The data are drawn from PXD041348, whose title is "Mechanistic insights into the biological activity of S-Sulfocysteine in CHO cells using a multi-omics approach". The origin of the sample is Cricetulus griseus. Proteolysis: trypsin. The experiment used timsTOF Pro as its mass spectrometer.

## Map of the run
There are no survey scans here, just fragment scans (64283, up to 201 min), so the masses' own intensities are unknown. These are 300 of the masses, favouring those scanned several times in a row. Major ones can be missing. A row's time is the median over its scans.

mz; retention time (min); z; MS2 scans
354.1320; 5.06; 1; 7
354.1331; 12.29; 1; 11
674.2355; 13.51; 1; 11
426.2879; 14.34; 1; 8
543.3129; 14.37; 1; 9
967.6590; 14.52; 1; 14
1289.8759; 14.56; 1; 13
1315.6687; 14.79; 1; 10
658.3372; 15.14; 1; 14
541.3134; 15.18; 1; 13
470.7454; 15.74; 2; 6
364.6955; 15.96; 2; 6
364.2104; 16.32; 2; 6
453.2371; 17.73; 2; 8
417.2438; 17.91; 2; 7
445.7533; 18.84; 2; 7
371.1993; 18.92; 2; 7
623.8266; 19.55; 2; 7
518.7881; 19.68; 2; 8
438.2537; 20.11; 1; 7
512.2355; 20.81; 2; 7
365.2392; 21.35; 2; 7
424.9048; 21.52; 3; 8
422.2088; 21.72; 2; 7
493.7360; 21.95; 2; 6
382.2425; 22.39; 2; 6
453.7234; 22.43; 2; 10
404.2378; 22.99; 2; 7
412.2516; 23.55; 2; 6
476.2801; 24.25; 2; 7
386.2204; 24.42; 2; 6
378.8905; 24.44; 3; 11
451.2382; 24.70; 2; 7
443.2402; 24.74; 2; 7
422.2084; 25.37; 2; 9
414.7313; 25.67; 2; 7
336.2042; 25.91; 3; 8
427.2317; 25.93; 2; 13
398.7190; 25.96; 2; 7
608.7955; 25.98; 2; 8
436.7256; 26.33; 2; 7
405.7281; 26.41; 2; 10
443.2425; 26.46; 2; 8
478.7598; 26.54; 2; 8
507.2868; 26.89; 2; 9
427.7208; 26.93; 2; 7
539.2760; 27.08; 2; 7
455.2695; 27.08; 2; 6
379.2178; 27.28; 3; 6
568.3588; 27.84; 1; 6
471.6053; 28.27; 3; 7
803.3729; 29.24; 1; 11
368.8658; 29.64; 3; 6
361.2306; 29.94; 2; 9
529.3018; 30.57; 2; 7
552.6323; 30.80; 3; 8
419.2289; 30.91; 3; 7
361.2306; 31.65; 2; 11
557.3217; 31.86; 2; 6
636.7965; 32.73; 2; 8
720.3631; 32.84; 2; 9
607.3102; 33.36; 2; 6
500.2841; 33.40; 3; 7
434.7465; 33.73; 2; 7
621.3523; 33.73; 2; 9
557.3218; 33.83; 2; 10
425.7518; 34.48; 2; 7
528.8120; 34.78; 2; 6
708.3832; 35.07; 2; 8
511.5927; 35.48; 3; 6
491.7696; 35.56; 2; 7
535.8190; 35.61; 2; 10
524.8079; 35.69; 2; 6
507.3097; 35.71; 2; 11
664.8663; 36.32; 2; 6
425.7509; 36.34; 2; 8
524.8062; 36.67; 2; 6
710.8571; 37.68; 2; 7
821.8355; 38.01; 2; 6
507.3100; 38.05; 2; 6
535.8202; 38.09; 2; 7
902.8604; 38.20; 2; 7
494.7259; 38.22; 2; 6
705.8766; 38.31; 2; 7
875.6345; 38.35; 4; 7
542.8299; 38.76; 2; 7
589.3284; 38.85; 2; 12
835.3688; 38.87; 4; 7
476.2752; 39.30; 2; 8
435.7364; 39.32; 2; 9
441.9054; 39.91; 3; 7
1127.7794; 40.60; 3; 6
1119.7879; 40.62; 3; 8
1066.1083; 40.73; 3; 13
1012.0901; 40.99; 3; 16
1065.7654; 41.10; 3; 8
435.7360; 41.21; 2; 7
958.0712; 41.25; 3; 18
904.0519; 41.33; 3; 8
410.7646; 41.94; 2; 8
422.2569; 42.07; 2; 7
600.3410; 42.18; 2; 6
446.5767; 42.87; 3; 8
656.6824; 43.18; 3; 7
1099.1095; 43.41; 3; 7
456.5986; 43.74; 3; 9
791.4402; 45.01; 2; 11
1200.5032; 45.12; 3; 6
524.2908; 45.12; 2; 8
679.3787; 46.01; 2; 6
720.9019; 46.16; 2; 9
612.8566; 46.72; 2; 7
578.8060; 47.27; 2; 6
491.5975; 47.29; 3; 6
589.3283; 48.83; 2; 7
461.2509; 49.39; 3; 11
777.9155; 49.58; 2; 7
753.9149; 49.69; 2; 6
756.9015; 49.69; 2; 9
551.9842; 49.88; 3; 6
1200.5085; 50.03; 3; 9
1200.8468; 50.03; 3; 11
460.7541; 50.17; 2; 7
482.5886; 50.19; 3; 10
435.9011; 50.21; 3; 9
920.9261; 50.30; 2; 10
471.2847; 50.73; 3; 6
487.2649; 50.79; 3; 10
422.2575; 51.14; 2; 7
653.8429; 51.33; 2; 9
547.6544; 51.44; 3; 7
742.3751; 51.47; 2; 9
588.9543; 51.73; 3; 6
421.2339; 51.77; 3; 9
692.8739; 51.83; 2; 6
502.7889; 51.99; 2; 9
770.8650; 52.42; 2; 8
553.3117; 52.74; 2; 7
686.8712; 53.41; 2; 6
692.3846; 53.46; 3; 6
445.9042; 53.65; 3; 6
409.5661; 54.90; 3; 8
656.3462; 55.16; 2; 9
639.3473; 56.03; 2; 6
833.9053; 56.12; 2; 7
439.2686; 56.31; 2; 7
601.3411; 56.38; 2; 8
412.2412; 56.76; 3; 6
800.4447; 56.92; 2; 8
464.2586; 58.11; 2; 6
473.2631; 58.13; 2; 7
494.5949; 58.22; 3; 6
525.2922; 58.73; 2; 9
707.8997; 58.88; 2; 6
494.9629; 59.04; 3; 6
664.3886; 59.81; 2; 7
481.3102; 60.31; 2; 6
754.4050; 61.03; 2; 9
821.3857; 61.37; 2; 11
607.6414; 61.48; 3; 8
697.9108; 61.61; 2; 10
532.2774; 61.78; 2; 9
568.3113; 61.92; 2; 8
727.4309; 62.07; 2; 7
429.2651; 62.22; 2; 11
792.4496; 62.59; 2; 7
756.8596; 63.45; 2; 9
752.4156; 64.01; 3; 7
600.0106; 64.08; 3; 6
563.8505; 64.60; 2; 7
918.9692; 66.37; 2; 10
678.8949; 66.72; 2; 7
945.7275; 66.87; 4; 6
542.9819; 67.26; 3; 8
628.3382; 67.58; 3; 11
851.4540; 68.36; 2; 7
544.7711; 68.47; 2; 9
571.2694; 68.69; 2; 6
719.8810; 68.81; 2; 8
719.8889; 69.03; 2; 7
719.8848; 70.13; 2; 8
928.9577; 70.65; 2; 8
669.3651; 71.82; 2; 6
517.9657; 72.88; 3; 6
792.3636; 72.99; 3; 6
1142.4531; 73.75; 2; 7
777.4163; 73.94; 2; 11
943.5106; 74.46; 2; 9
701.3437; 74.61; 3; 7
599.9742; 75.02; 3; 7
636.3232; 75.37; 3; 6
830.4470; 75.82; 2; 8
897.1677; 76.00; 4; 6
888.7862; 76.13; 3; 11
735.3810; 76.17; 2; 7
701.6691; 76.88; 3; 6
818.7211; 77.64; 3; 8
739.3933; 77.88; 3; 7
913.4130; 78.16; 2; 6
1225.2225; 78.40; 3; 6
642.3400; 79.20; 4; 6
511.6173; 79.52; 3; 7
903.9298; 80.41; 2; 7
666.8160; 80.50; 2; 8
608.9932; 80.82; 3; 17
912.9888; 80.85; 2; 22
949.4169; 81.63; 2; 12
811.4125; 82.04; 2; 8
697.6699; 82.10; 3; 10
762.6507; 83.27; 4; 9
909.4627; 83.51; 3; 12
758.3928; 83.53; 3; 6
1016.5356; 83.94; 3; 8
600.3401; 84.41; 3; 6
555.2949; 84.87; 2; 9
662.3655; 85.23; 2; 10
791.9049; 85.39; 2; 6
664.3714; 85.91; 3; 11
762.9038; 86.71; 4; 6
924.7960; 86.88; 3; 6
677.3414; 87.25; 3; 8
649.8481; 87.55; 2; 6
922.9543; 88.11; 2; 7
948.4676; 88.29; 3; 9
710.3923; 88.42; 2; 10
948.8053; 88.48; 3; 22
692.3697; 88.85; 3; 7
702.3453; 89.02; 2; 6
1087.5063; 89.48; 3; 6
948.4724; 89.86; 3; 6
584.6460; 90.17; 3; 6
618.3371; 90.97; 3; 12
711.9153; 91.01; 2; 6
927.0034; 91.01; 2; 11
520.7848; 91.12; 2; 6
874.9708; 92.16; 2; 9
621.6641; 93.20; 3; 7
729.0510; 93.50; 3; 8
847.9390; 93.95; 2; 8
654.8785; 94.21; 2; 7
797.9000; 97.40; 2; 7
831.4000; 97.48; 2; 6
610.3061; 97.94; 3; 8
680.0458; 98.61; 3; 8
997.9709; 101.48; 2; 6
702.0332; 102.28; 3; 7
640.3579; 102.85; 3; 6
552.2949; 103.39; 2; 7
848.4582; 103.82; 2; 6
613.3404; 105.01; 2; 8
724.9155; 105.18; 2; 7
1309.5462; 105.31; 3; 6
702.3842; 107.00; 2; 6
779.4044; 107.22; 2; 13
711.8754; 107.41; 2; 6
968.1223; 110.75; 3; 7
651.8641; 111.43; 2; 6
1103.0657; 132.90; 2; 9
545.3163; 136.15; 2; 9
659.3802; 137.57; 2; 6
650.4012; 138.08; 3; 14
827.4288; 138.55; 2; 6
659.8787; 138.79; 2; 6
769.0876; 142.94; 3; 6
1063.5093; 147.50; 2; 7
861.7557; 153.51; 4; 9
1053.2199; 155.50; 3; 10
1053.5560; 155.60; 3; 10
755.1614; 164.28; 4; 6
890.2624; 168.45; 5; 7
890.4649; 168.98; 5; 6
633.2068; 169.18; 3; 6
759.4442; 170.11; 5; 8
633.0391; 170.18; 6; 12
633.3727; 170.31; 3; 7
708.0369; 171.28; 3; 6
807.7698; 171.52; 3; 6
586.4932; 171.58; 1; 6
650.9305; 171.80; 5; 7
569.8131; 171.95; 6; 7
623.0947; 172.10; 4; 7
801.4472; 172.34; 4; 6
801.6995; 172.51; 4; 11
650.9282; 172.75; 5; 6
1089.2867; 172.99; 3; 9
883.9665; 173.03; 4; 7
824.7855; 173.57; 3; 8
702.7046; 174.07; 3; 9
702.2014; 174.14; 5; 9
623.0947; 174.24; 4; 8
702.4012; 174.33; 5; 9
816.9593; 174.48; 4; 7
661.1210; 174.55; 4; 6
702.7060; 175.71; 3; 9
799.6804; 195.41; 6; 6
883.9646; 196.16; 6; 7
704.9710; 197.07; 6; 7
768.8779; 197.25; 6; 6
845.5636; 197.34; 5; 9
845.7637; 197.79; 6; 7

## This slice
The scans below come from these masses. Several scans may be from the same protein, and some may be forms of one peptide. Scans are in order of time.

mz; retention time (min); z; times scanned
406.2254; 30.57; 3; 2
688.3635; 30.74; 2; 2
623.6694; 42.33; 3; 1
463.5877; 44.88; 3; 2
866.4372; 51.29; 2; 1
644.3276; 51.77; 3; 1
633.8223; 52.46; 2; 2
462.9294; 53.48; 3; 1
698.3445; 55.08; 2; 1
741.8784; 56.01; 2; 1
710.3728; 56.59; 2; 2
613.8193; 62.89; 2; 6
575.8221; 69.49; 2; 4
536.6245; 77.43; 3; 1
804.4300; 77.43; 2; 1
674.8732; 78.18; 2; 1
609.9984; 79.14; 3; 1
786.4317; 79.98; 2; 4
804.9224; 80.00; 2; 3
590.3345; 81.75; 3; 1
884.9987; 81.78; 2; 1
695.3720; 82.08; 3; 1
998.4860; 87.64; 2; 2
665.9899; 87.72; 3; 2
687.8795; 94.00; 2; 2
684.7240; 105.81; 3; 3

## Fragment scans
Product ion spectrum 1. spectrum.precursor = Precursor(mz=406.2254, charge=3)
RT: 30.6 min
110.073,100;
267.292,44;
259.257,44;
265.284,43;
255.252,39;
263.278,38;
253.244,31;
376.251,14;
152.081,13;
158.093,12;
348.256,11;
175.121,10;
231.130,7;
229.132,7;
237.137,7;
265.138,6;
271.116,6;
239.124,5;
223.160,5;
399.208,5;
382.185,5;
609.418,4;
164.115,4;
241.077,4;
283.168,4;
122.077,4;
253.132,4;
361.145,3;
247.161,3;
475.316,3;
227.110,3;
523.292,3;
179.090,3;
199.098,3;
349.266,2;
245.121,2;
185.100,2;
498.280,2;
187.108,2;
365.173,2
Peaks accounted for: 110.073 -> H immonium, 158.093 -> y1-NH3, 175.121 -> y1, 245.121 -> y2-NH3, 348.256 -> a1, 376.251 -> b1, 382.185 -> y3-NH3, 399.208 -> y3, 475.316 -> b2, 498.280 -> y4
Suggested sequence: (tmtpro)-AVEDVHSR, 55%

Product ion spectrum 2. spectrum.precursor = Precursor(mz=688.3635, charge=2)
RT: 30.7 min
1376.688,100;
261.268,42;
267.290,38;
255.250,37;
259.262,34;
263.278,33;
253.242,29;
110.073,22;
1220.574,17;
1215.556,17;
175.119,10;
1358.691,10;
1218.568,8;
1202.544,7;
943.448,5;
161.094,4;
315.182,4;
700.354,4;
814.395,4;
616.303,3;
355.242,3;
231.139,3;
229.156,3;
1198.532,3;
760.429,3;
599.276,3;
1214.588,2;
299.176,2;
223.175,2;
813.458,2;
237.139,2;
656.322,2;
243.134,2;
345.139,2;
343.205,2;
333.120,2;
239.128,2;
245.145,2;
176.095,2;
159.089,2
Peaks accounted for: 175.119 -> y1, 599.276 -> y5-NH3, 616.303 -> y5, 760.429 -> b4, 943.448 -> y8
Suggested sequence: (tmtpro)-QNNVPQESR, 90%

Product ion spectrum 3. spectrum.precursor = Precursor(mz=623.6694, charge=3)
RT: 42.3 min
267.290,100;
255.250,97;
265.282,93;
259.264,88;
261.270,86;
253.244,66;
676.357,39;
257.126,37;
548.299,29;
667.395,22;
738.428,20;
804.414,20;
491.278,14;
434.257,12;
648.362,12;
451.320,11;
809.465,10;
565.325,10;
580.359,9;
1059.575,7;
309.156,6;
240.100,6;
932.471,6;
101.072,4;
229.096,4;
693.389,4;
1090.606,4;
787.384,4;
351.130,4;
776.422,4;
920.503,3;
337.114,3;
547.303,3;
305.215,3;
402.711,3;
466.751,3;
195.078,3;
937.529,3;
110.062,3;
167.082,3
Peaks accounted for: 101.072 -> Q immonium, 305.215 -> cleaved tag, 434.257 -> b1, 451.320 -> y1, 491.278 -> b2, 548.299 -> b3, 580.359 -> y2, 648.362 -> a4, 667.395 -> y3, 676.357 -> b4, 738.428 -> y4, 776.422 -> a5, 787.384 -> b5-NH3, 804.414 -> b5, 809.465 -> y5, 920.503 -> y6-NH3, 932.471 -> b6, 937.529 -> y6
Suggested sequence: (tmtpro)-EGGQQQQAASEK(tmtpro), 99%

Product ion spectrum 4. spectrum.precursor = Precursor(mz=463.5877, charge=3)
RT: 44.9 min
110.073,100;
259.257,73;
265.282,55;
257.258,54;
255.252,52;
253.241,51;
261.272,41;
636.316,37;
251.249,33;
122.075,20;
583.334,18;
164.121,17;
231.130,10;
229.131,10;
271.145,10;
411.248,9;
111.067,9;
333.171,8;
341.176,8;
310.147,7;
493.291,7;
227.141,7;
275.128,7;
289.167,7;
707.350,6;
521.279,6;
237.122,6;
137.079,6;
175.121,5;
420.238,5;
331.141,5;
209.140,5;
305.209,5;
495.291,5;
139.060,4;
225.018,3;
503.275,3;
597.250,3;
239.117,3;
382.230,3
Peaks accounted for: 110.073 -> H immonium, 175.121 -> y1, 411.248 -> y3, 420.238 -> b1, 493.291 -> a2, 503.275 -> b2-H2O, 521.279 -> b2, 583.334 -> y5, 636.316 -> b3, 707.350 -> b4
Suggested sequence: (tmtpro)-DTDAVATHVR, 98%

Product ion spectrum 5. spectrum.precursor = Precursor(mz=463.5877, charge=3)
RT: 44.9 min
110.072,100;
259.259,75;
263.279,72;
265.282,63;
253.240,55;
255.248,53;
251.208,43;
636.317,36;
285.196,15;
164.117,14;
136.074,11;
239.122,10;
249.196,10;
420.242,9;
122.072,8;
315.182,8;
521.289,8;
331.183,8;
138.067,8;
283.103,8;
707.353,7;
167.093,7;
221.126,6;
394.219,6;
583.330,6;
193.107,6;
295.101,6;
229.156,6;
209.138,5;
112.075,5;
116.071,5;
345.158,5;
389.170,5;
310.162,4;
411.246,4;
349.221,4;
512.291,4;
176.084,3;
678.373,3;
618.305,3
Same precursor as scan 4 and at about the same time. Shared peaks include scan 4's b1, b2, b3, b4, y3 and y5.
Peaks accounted for: 110.072 -> H immonium, 394.219 -> y3-NH3, 411.246 -> y3, 420.242 -> b1, 512.291 -> y4, 521.289 -> b2, 583.330 -> y5, 618.305 -> b3-H2O, 636.317 -> b3, 707.353 -> b4
Suggested sequence: (tmtpro)-DTDAVATHVR, 99%

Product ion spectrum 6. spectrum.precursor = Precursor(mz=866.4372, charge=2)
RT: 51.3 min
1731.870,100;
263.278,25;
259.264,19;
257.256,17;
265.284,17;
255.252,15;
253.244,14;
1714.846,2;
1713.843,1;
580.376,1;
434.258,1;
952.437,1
Peaks accounted for: 434.258 -> b1, 952.437 -> b5, 1731.870 -> precursor
Suggested sequence: (tmtpro)-EC(cam)TQEAEEK(tmtpro), 90%

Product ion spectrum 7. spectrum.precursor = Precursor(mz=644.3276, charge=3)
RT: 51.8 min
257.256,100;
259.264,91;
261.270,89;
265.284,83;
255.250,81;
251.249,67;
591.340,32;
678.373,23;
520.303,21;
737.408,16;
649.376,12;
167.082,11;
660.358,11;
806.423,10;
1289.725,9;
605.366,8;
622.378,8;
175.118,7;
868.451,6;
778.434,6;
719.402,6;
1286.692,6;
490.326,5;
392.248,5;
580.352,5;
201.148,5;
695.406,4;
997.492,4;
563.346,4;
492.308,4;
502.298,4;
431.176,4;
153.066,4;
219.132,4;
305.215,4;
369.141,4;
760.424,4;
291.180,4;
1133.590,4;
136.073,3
Peaks accounted for: 305.215 -> cleaved tag, 392.248 -> b1, 492.308 -> a2, 502.298 -> b2-H2O, 520.303 -> b2, 563.346 -> a3, 591.340 -> b3, 622.378 -> y3, 660.358 -> b4-H2O, 678.373 -> b4, 719.402 -> y4-H2O, 737.408 -> y4, 778.434 -> a5, 806.423 -> b5, 868.451 -> y5, 997.492 -> y6
Suggested sequence: (tmtpro)-SQASQQEMDGK(tmtpro)N, 99%

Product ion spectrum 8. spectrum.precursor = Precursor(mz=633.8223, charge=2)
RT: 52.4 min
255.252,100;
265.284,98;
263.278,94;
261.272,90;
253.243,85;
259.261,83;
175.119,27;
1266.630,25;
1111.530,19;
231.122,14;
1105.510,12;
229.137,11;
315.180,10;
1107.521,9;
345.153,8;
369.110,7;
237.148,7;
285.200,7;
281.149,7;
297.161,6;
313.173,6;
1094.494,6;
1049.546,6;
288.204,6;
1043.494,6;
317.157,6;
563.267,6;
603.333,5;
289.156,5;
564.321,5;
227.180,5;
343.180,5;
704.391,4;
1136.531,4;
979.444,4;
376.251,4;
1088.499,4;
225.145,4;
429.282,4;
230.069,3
Peaks accounted for: 175.119 -> y1, 288.204 -> y2, 376.251 -> b1, 563.267 -> y4, 704.391 -> b4, 979.444 -> b6
Suggested sequence: (tmtpro)-AVNDC(cam)DIR, 45%

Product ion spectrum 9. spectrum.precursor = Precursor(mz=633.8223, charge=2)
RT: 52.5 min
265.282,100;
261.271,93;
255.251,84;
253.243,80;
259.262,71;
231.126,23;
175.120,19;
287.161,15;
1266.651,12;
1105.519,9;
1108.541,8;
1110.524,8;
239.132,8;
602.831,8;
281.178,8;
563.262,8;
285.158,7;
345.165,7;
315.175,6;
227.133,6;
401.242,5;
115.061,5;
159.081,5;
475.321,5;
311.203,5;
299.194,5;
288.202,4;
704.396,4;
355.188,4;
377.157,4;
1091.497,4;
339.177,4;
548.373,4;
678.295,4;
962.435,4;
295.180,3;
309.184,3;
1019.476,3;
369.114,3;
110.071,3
Peaks accounted for: 175.120 -> y1, 288.202 -> y2, 475.321 -> b2, 563.262 -> y4, 678.295 -> y5, 704.396 -> b4, 962.435 -> b6-NH3, 1266.651 -> precursor
Suggested sequence: (tmtpro)-AVNDC(cam)DIR, 75%

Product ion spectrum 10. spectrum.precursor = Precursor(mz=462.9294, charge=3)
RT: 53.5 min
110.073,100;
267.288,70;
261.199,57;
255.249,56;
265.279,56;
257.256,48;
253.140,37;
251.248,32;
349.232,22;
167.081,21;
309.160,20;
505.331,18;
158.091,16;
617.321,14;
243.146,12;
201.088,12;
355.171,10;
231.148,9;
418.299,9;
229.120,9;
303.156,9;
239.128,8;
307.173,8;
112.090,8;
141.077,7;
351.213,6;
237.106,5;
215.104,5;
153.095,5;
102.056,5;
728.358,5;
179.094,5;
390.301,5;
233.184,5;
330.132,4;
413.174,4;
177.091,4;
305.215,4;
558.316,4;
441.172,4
Peaks accounted for: 102.056 -> E immonium, 110.073 -> H immonium, 158.091 -> y1-NH3, 305.215 -> cleaved tag, 330.132 -> internal-AEE, 390.301 -> a1, 418.299 -> b1, 505.331 -> b2, 617.321 -> y5, 728.358 -> y6-NH3
Suggested sequence: (tmtpro)-LSHQAEELR, 90%

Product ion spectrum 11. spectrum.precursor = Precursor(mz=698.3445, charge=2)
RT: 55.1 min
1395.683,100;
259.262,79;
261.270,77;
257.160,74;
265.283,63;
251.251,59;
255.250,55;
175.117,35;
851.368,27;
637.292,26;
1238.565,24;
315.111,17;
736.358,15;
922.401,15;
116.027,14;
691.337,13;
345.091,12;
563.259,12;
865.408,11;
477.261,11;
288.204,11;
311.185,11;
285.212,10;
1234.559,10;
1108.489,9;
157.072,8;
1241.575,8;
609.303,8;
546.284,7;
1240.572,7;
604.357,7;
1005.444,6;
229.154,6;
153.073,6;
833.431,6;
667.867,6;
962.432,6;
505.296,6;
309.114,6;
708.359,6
Peaks accounted for: 175.117 -> y1, 288.204 -> y2, 505.296 -> b2, 563.259 -> y4, 604.357 -> b3, 833.431 -> b5, 962.432 -> y8, 1108.489 -> b7, 1395.683 -> precursor
Suggested sequence: (tmtpro)-EAVNDC(cam)DIR, 90%
Likely interfering peptide: (tmtpro)-GDC(cam)VEC(cam)M(ox)AC(cam)SDNTVR (3+, m/z 698.63): 477.261 -> b2, 637.292 -> b3, 691.337 -> y6, 736.358 -> b4, 851.368 -> y7, 865.408 -> b5, 922.401 -> y8

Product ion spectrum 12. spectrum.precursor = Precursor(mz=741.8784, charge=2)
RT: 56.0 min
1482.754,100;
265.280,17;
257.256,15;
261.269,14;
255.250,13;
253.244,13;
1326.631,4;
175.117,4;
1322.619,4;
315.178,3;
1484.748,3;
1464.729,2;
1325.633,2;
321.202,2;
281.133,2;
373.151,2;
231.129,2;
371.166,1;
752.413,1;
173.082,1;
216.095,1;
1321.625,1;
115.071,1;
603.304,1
Peaks accounted for: 175.117 -> y1, 603.304 -> y5, 1482.754 -> precursor
Suggested sequence: (tmtpro)-QMTSQGEELR, 60%

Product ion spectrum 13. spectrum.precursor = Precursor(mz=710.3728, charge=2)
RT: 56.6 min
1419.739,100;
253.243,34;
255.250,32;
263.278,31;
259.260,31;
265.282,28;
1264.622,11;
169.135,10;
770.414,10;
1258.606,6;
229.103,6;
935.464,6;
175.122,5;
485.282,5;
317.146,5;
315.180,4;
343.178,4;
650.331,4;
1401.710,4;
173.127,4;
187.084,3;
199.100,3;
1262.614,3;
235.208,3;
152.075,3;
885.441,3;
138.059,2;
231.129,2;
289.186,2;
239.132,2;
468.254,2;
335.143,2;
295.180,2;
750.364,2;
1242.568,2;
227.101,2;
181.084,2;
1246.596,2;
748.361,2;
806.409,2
Peaks accounted for: 468.254 -> y5-NH3, 485.282 -> y5, 650.331 -> b3, 770.414 -> y8, 885.441 -> y9, 935.464 -> b6, 1419.739 -> precursor
Suggested sequence: (tmtpro)-TEDVGEPVGGR, 90%

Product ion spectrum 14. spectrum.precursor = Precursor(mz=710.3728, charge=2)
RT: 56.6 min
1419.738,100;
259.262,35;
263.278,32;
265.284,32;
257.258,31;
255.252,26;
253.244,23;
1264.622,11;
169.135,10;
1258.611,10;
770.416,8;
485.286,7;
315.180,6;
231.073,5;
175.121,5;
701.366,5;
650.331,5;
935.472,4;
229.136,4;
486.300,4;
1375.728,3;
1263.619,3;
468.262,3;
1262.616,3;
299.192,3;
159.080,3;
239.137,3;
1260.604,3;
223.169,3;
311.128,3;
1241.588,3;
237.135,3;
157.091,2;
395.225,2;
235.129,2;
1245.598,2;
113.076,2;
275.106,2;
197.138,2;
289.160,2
The same precursor as scan 13 and at about the same time. Shared peaks include that scan's b3, b6, y5 and y8.
Peaks accounted for: 175.121 -> y1, 289.160 -> y3, 468.262 -> y5-NH3, 485.286 -> y5, 650.331 -> b3, 701.366 -> precursor-H2O++, 770.416 -> y8, 935.472 -> b6, 1419.738 -> precursor
Suggested sequence: (tmtpro)-TEDVGEPVGGR, 90%

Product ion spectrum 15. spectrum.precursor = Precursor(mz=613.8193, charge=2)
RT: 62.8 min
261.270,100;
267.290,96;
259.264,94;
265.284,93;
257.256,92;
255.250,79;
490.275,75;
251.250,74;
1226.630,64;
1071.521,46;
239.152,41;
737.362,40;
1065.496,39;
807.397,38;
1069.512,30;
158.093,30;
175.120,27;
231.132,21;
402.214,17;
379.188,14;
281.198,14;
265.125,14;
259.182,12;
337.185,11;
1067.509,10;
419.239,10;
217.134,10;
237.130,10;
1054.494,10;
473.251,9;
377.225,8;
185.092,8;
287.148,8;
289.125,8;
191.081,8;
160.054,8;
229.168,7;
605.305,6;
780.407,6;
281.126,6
Peaks accounted for: 158.093 -> y1-NH3, 175.120 -> y1, 237.130 -> y4-NH3++, 402.214 -> y3-NH3, 419.239 -> y3, 473.251 -> y4-NH3, 490.275 -> y4, 605.305 -> y5, 737.362 -> b4, 807.397 -> y7, 1226.630 -> precursor
Suggested sequence: (tmtpro)-DTTDAPFR, 99%

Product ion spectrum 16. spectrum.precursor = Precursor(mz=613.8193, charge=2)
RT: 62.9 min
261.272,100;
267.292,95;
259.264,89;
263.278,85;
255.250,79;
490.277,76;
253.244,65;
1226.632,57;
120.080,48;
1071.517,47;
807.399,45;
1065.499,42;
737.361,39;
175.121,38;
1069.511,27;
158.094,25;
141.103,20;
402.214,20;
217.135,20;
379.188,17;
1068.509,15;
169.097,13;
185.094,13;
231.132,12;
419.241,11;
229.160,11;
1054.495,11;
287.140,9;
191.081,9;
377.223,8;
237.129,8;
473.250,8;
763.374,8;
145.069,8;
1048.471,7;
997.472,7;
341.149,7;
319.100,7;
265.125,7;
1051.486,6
Same precursor as scan 15 and at about the same time. The peaks in common include scan 15's b4, y1, y3, y4 and y7.
Peaks accounted for: 120.080 -> F immonium, 158.094 -> y1-NH3, 175.121 -> y1, 237.129 -> y4-NH3++, 402.214 -> y3-NH3, 419.241 -> y3, 473.250 -> y4-NH3, 490.277 -> y4, 737.361 -> b4, 807.399 -> y7, 1226.632 -> precursor
Suggested sequence: (tmtpro)-DTTDAPFR, 99%

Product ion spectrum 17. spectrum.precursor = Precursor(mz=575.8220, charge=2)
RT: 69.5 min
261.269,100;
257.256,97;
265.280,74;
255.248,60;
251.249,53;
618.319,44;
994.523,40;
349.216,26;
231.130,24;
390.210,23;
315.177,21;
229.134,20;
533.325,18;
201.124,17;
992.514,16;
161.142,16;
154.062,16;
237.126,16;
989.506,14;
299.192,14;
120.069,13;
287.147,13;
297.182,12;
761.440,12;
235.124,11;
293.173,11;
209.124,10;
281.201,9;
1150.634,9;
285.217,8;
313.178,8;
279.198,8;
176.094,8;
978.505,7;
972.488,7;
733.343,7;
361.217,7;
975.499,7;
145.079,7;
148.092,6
Peaks accounted for: 390.210 -> y3, 533.325 -> b2, 618.319 -> y5, 733.343 -> y6, 761.440 -> b4, 1150.634 -> precursor
Suggested sequence: (tmtpro)-LDLDSQR, 40%; (tmtpro)-LLDDSQR, 35%

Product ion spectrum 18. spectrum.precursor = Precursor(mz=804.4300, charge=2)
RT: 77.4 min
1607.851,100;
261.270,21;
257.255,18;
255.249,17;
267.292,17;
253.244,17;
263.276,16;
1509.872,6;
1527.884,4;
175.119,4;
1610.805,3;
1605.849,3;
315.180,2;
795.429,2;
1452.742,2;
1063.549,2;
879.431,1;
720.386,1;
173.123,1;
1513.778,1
Peaks accounted for: 175.119 -> y1, 795.429 -> precursor-H2O++, 879.431 -> b5, 1063.549 -> b7, 1607.851 -> precursor
Suggested sequence: (tmtpro)-TSEEQLAELQR, 90%

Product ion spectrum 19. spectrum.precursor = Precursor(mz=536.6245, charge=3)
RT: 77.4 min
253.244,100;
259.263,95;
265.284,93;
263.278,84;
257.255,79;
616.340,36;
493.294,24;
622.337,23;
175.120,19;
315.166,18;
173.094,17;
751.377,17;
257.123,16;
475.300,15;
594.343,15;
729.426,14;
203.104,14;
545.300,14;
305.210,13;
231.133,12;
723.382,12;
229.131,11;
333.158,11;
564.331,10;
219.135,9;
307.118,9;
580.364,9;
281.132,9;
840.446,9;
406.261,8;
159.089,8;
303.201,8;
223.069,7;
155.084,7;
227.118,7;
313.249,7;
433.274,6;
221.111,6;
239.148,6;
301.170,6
Peaks accounted for: 175.120 -> y1, 406.261 -> b1, 493.294 -> b2, 545.300 -> y4, 594.343 -> a3, 616.340 -> y5, 622.337 -> b3, 723.382 -> a4, 729.426 -> y6, 751.377 -> b4
Suggested sequence: (tmtpro)-TSEEQLAELQR, 99%

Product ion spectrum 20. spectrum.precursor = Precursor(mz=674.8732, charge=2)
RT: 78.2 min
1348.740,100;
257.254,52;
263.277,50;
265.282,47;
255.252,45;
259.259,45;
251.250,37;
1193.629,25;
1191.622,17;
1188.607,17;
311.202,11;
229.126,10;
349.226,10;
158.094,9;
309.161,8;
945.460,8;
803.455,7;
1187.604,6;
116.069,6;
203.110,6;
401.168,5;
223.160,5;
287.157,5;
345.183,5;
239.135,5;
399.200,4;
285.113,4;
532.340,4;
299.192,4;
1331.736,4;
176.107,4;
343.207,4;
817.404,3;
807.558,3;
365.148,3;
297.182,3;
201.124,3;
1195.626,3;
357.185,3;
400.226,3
Peaks accounted for: 158.094 -> y1-NH3, 400.226 -> y3-NH3, 532.340 -> b2, 803.455 -> b5, 817.404 -> y7, 945.460 -> y8, 1348.740 -> precursor
Suggested sequence: (tmtpro)-VQAAEEELR, 90%

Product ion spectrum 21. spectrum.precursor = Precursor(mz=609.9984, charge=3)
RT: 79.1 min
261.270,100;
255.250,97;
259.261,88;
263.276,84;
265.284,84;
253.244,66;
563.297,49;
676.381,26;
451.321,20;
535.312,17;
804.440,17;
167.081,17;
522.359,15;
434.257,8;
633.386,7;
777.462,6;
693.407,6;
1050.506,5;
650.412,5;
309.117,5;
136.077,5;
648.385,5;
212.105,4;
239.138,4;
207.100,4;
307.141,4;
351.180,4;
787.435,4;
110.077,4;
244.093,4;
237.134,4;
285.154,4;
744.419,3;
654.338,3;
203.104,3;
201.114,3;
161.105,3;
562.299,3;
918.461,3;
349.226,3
Peaks accounted for: 434.257 -> b1, 451.321 -> y1, 522.359 -> y2, 563.297 -> b2, 633.386 -> y3-NH3, 648.385 -> a3, 650.412 -> y3, 676.381 -> b3, 804.440 -> b4, 918.461 -> b5-NH3, 1050.506 -> b6
Suggested sequence: (tmtpro)-EELQMDQQAK(tmtpro), 99%

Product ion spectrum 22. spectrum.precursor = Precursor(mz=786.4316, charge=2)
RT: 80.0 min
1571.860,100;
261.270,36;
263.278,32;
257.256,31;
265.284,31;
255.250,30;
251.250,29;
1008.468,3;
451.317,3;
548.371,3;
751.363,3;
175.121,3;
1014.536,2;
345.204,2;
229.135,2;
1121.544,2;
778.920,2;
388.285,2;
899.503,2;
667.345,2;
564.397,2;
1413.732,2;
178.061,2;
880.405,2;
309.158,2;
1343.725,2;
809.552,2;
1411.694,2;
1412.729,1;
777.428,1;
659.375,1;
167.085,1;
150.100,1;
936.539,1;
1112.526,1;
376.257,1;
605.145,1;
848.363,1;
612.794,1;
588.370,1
Peaks accounted for: 376.257 -> b1, 451.317 -> y1, 564.397 -> y2, 751.363 -> b4, 777.428 -> precursor-H2O++, 880.405 -> b5, 936.539 -> y5, 1008.468 -> b6, 1121.544 -> b7, 1571.860 -> precursor
Suggested sequence: (tmtpro)-AEMDEQIK(tmtpro), 90%

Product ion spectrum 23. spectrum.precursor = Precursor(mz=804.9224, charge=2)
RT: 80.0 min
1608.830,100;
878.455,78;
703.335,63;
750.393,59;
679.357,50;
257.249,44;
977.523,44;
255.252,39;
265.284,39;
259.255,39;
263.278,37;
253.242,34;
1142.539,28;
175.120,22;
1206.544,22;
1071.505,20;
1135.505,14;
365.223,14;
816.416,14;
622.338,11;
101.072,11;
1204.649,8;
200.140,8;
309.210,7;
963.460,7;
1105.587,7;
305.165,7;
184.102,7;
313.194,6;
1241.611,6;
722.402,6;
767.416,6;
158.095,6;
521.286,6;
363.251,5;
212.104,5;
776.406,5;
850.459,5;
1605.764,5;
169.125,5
Peaks accounted for: none made
Suggested sequence: not identified

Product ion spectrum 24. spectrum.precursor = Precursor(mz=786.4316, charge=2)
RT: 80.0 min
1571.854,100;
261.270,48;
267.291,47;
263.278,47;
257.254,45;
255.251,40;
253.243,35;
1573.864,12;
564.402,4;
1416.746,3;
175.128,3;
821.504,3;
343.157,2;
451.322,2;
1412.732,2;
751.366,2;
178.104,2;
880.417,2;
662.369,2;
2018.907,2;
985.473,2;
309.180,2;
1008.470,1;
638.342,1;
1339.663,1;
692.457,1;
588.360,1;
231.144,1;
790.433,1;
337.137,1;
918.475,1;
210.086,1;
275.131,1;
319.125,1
Same precursor as scan 22 and at about the same time. Recurring here: that scan's b4, b5, b6, y1 and y2.
Peaks accounted for: 451.322 -> y1, 564.402 -> y2, 692.457 -> y3, 751.366 -> b4, 821.504 -> y4, 880.417 -> b5, 1008.470 -> b6
Suggested sequence: (tmtpro)-AEMDEQIK(tmtpro), 90%

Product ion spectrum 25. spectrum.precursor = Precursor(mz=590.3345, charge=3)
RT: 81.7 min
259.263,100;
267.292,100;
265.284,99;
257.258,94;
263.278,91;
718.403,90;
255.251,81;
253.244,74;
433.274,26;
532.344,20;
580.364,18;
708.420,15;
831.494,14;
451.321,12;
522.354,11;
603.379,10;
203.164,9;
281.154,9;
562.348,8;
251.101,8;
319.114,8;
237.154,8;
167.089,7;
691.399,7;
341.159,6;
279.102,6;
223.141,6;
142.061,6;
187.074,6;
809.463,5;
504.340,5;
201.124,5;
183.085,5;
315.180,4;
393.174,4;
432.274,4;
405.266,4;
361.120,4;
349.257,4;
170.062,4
Peaks accounted for: 433.274 -> b1, 451.321 -> y1, 504.340 -> a2, 532.344 -> b2, 562.348 -> y2-H2O, 580.364 -> y2, 603.379 -> b3, 691.399 -> y3-NH3, 708.420 -> y3, 718.403 -> b4, 809.463 -> y4, 831.494 -> b5
Suggested sequence: (tmtpro)-QVADLETQEK(tmtpro), 99%

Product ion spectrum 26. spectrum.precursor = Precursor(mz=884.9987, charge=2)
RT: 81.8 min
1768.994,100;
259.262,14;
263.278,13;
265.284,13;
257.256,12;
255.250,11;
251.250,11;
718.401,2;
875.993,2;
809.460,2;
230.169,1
Peaks accounted for: 718.401 -> b4, 809.460 -> y4, 875.993 -> precursor-H2O++, 1768.994 -> precursor
Suggested sequence: (tmtpro)-QVADLETQEK(tmtpro), 60%

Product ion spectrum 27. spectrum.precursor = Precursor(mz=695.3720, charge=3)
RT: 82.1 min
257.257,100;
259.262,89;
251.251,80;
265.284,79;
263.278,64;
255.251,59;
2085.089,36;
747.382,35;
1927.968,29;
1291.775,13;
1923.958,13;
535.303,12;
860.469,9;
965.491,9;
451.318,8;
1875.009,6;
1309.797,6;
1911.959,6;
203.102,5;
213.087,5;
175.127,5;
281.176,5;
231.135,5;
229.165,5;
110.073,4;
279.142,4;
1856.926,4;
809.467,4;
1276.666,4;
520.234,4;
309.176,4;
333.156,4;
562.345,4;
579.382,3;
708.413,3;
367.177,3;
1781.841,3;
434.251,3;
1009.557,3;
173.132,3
Peaks accounted for: 434.251 -> b1, 451.318 -> y1, 535.303 -> b2, 562.345 -> y2-NH3, 579.382 -> y2, 708.413 -> y3, 747.382 -> b4, 809.467 -> y4, 860.469 -> b5, 1009.557 -> y6
Suggested sequence: (tmtpro)-ETPDLSQAETEQK(tmtpro), 90%

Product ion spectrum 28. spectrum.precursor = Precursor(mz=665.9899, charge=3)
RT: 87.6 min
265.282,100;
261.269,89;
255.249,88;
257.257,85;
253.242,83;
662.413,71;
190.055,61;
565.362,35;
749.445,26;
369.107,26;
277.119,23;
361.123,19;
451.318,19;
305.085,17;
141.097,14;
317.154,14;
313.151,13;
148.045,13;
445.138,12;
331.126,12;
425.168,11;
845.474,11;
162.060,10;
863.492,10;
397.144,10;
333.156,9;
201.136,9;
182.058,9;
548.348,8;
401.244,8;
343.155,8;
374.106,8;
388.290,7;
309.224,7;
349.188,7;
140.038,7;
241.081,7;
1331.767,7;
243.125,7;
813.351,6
Peaks accounted for: 162.060 -> a1, 190.055 -> b1, 241.081 -> b2-CH4SO, 305.085 -> b2, 331.126 -> internal-SQD, 374.106 -> b3-H2O, 445.138 -> b4-H2O, 451.318 -> y1, 565.362 -> y2, 662.413 -> y3, 749.445 -> y4, 845.474 -> y5-H2O, 863.492 -> y5
Suggested sequence: (ac)-M(ox)DSASQDINLNSPNK(tmtpro), 99%

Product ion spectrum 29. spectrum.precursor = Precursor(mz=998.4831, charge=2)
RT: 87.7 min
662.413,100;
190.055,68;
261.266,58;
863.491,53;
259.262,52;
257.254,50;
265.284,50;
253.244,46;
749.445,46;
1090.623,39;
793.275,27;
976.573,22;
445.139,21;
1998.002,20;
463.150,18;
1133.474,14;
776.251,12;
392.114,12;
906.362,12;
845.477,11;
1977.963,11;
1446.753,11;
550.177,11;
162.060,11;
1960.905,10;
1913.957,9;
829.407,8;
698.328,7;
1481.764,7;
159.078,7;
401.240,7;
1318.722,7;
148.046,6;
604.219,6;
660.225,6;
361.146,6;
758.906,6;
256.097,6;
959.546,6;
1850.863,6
The same neutral mass as scan 28, at another charge and at about the same time. The peaks in common include that scan's b1, y3, y4 and y5.
Peaks accounted for: 159.078 -> internal-SA, 162.060 -> a1, 190.055 -> b1, 392.114 -> b3, 445.139 -> b4-H2O, 463.150 -> b4, 550.177 -> b5, 660.225 -> b6-H2O, 662.413 -> y3, 749.445 -> y4, 758.906 -> y11-NH3++, 776.251 -> b7-NH3, 793.275 -> b7, 845.477 -> y5-H2O, 863.491 -> y5, 906.362 -> b8, 959.546 -> y6-NH3, 976.573 -> y6, 1090.623 -> y7, 1133.474 -> b10, 1318.722 -> y9
Suggested sequence: (ac)-M(ox)DSASQDINLNSPNK(tmtpro), 99%

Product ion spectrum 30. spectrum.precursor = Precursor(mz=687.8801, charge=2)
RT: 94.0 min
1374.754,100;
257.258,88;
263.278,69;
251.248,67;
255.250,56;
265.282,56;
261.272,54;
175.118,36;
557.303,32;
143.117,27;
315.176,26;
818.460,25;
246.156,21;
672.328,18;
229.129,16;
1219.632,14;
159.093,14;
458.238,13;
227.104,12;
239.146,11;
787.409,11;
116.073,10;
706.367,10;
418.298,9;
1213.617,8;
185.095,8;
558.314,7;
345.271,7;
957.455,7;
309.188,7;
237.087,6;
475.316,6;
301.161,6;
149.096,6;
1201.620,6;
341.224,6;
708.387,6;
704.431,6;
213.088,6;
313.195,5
Peaks accounted for: 175.118 -> y1, 418.298 -> b1, 557.303 -> y5, 672.328 -> y6, 818.460 -> b5, 957.455 -> y9, 1374.754 -> precursor
Suggested sequence: (tmtpro)-LLDGDDGPLR, 60%

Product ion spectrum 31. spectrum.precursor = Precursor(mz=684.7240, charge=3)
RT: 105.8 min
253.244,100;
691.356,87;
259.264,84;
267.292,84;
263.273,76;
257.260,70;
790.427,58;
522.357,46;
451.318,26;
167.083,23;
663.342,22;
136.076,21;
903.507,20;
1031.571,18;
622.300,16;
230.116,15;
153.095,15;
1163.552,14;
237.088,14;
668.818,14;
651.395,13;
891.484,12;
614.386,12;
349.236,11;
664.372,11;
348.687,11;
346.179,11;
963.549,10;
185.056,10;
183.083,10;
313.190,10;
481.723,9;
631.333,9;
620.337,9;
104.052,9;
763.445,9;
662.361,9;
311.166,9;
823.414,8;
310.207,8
Peaks accounted for: 451.318 -> y1, 522.357 -> y2, 651.395 -> y3, 691.356 -> b3, 790.427 -> b4, 891.484 -> y5-NH3, 903.507 -> b5, 1031.571 -> b6
Suggested sequence: (tmtpro)-EQEVLQLQEEAK(tmtpro), 99%

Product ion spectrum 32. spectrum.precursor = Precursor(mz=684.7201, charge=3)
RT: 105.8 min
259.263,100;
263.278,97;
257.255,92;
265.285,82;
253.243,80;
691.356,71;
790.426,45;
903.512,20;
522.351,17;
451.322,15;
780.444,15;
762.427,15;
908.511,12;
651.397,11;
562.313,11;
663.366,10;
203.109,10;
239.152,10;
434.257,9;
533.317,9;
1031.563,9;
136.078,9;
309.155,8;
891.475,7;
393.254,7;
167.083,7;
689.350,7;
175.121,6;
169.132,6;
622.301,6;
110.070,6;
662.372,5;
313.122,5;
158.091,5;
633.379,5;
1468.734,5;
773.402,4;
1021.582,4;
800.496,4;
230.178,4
Same precursor as scan 31 and at about the same time. Recurring here: that scan's b3, b4, b5, b6, y1, y2 and y3.
Peaks accounted for: 434.257 -> b1, 451.322 -> y1, 522.351 -> y2, 562.313 -> b2, 633.379 -> y3-H2O, 651.397 -> y3, 663.366 -> a3, 691.356 -> b3, 762.427 -> y4-H2O, 773.402 -> b4-NH3, 780.444 -> y4, 790.426 -> b4, 891.475 -> y5-NH3, 903.512 -> b5, 908.511 -> y5, 1021.582 -> y6, 1031.563 -> b6
Suggested sequence: (tmtpro)-EQEVLQLQEEAK(tmtpro), 99%

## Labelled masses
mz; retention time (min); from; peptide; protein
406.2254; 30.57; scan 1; (tmtpro)-AVEDVHSR (uncertain); Serpinb1, if the peptide is right
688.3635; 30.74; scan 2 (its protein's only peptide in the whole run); (tmtpro)-QNNVPQESR; Med23 (rests on one peptide)
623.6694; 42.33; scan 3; (tmtpro)-EGGQQQQAASEK(tmtpro); Golga4
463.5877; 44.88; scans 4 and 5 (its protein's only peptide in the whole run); (tmtpro)-DTDAVATHVR; Cytochrome P450 2U1 (A0A061IKL8) (rests on one peptide)
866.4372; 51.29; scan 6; (tmtpro)-EC(cam)TQEAEEK(tmtpro); Golga4
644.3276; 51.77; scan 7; (tmtpro)-SQASQQEMDGK(tmtpro)N; Golga4
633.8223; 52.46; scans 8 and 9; (tmtpro)-AVNDC(cam)DIR (uncertain); Adam22, if the peptide is right
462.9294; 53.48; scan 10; (tmtpro)-LSHQAEELR; Golga4
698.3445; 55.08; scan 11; (tmtpro)-EAVNDC(cam)DIR; Adam22
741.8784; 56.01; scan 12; (tmtpro)-QMTSQGEELR (uncertain); Golga4, if the peptide is right
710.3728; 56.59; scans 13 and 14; (tmtpro)-TEDVGEPVGGR; Golga4
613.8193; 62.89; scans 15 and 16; (tmtpro)-DTTDAPFR; Serpinb1
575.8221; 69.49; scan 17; (tmtpro)-LDLDSQR (only a guess); -
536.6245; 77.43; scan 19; (tmtpro)-TSEEQLAELQR; Golga4
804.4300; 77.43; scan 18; (tmtpro)-TSEEQLAELQR; Golga4
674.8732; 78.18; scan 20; (tmtpro)-VQAAEEELR; Golga4
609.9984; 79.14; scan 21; (tmtpro)-EELQMDQQAK(tmtpro); Golga4
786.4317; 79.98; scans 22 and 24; (tmtpro)-AEMDEQIK(tmtpro); Golga4
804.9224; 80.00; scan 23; unassigned; -
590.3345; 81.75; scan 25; (tmtpro)-QVADLETQEK(tmtpro); Golga4
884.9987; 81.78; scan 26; (tmtpro)-QVADLETQEK(tmtpro) (uncertain); Golga4, if the peptide is right
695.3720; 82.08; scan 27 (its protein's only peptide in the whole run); (tmtpro)-ETPDLSQAETEQK(tmtpro); Ras association domain-containing protein 1 (A0A8C2MQ03) (rests on one peptide)
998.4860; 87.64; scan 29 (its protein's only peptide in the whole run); (ac)-M(ox)DSASQDINLNSPNK(tmtpro); Tpd52l2 (rests on one peptide)
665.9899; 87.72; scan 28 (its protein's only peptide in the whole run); (ac)-M(ox)DSASQDINLNSPNK(tmtpro); Tpd52l2 (rests on one peptide)
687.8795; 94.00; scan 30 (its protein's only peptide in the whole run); (tmtpro)-LLDGDDGPLR (uncertain); Copine-6 (G3HDF2), if the peptide is right (rests on one peptide)
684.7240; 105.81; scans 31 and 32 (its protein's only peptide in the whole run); (tmtpro)-EQEVLQLQEEAK(tmtpro); Receptor-type tyrosine-protein phosphatase alpha (G3H444) (rests on one peptide)

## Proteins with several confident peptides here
- Scans 3, 6, 7, 10, 13, 14, 18, 19, 20, 21, 22, 24 and 25: 10 peptides of Golgin subfamily A member 4 isoform X6 (Golga4, A0A9J7G090). These scans cover residues 217-226, 287-297, 457-464, 495-505, 863-872, 1064-1072, 1191-1199, 1339-1350, 1892-1903 and 1979-1987 of its 2238 residues. Scans 12 and 26 may belong here too.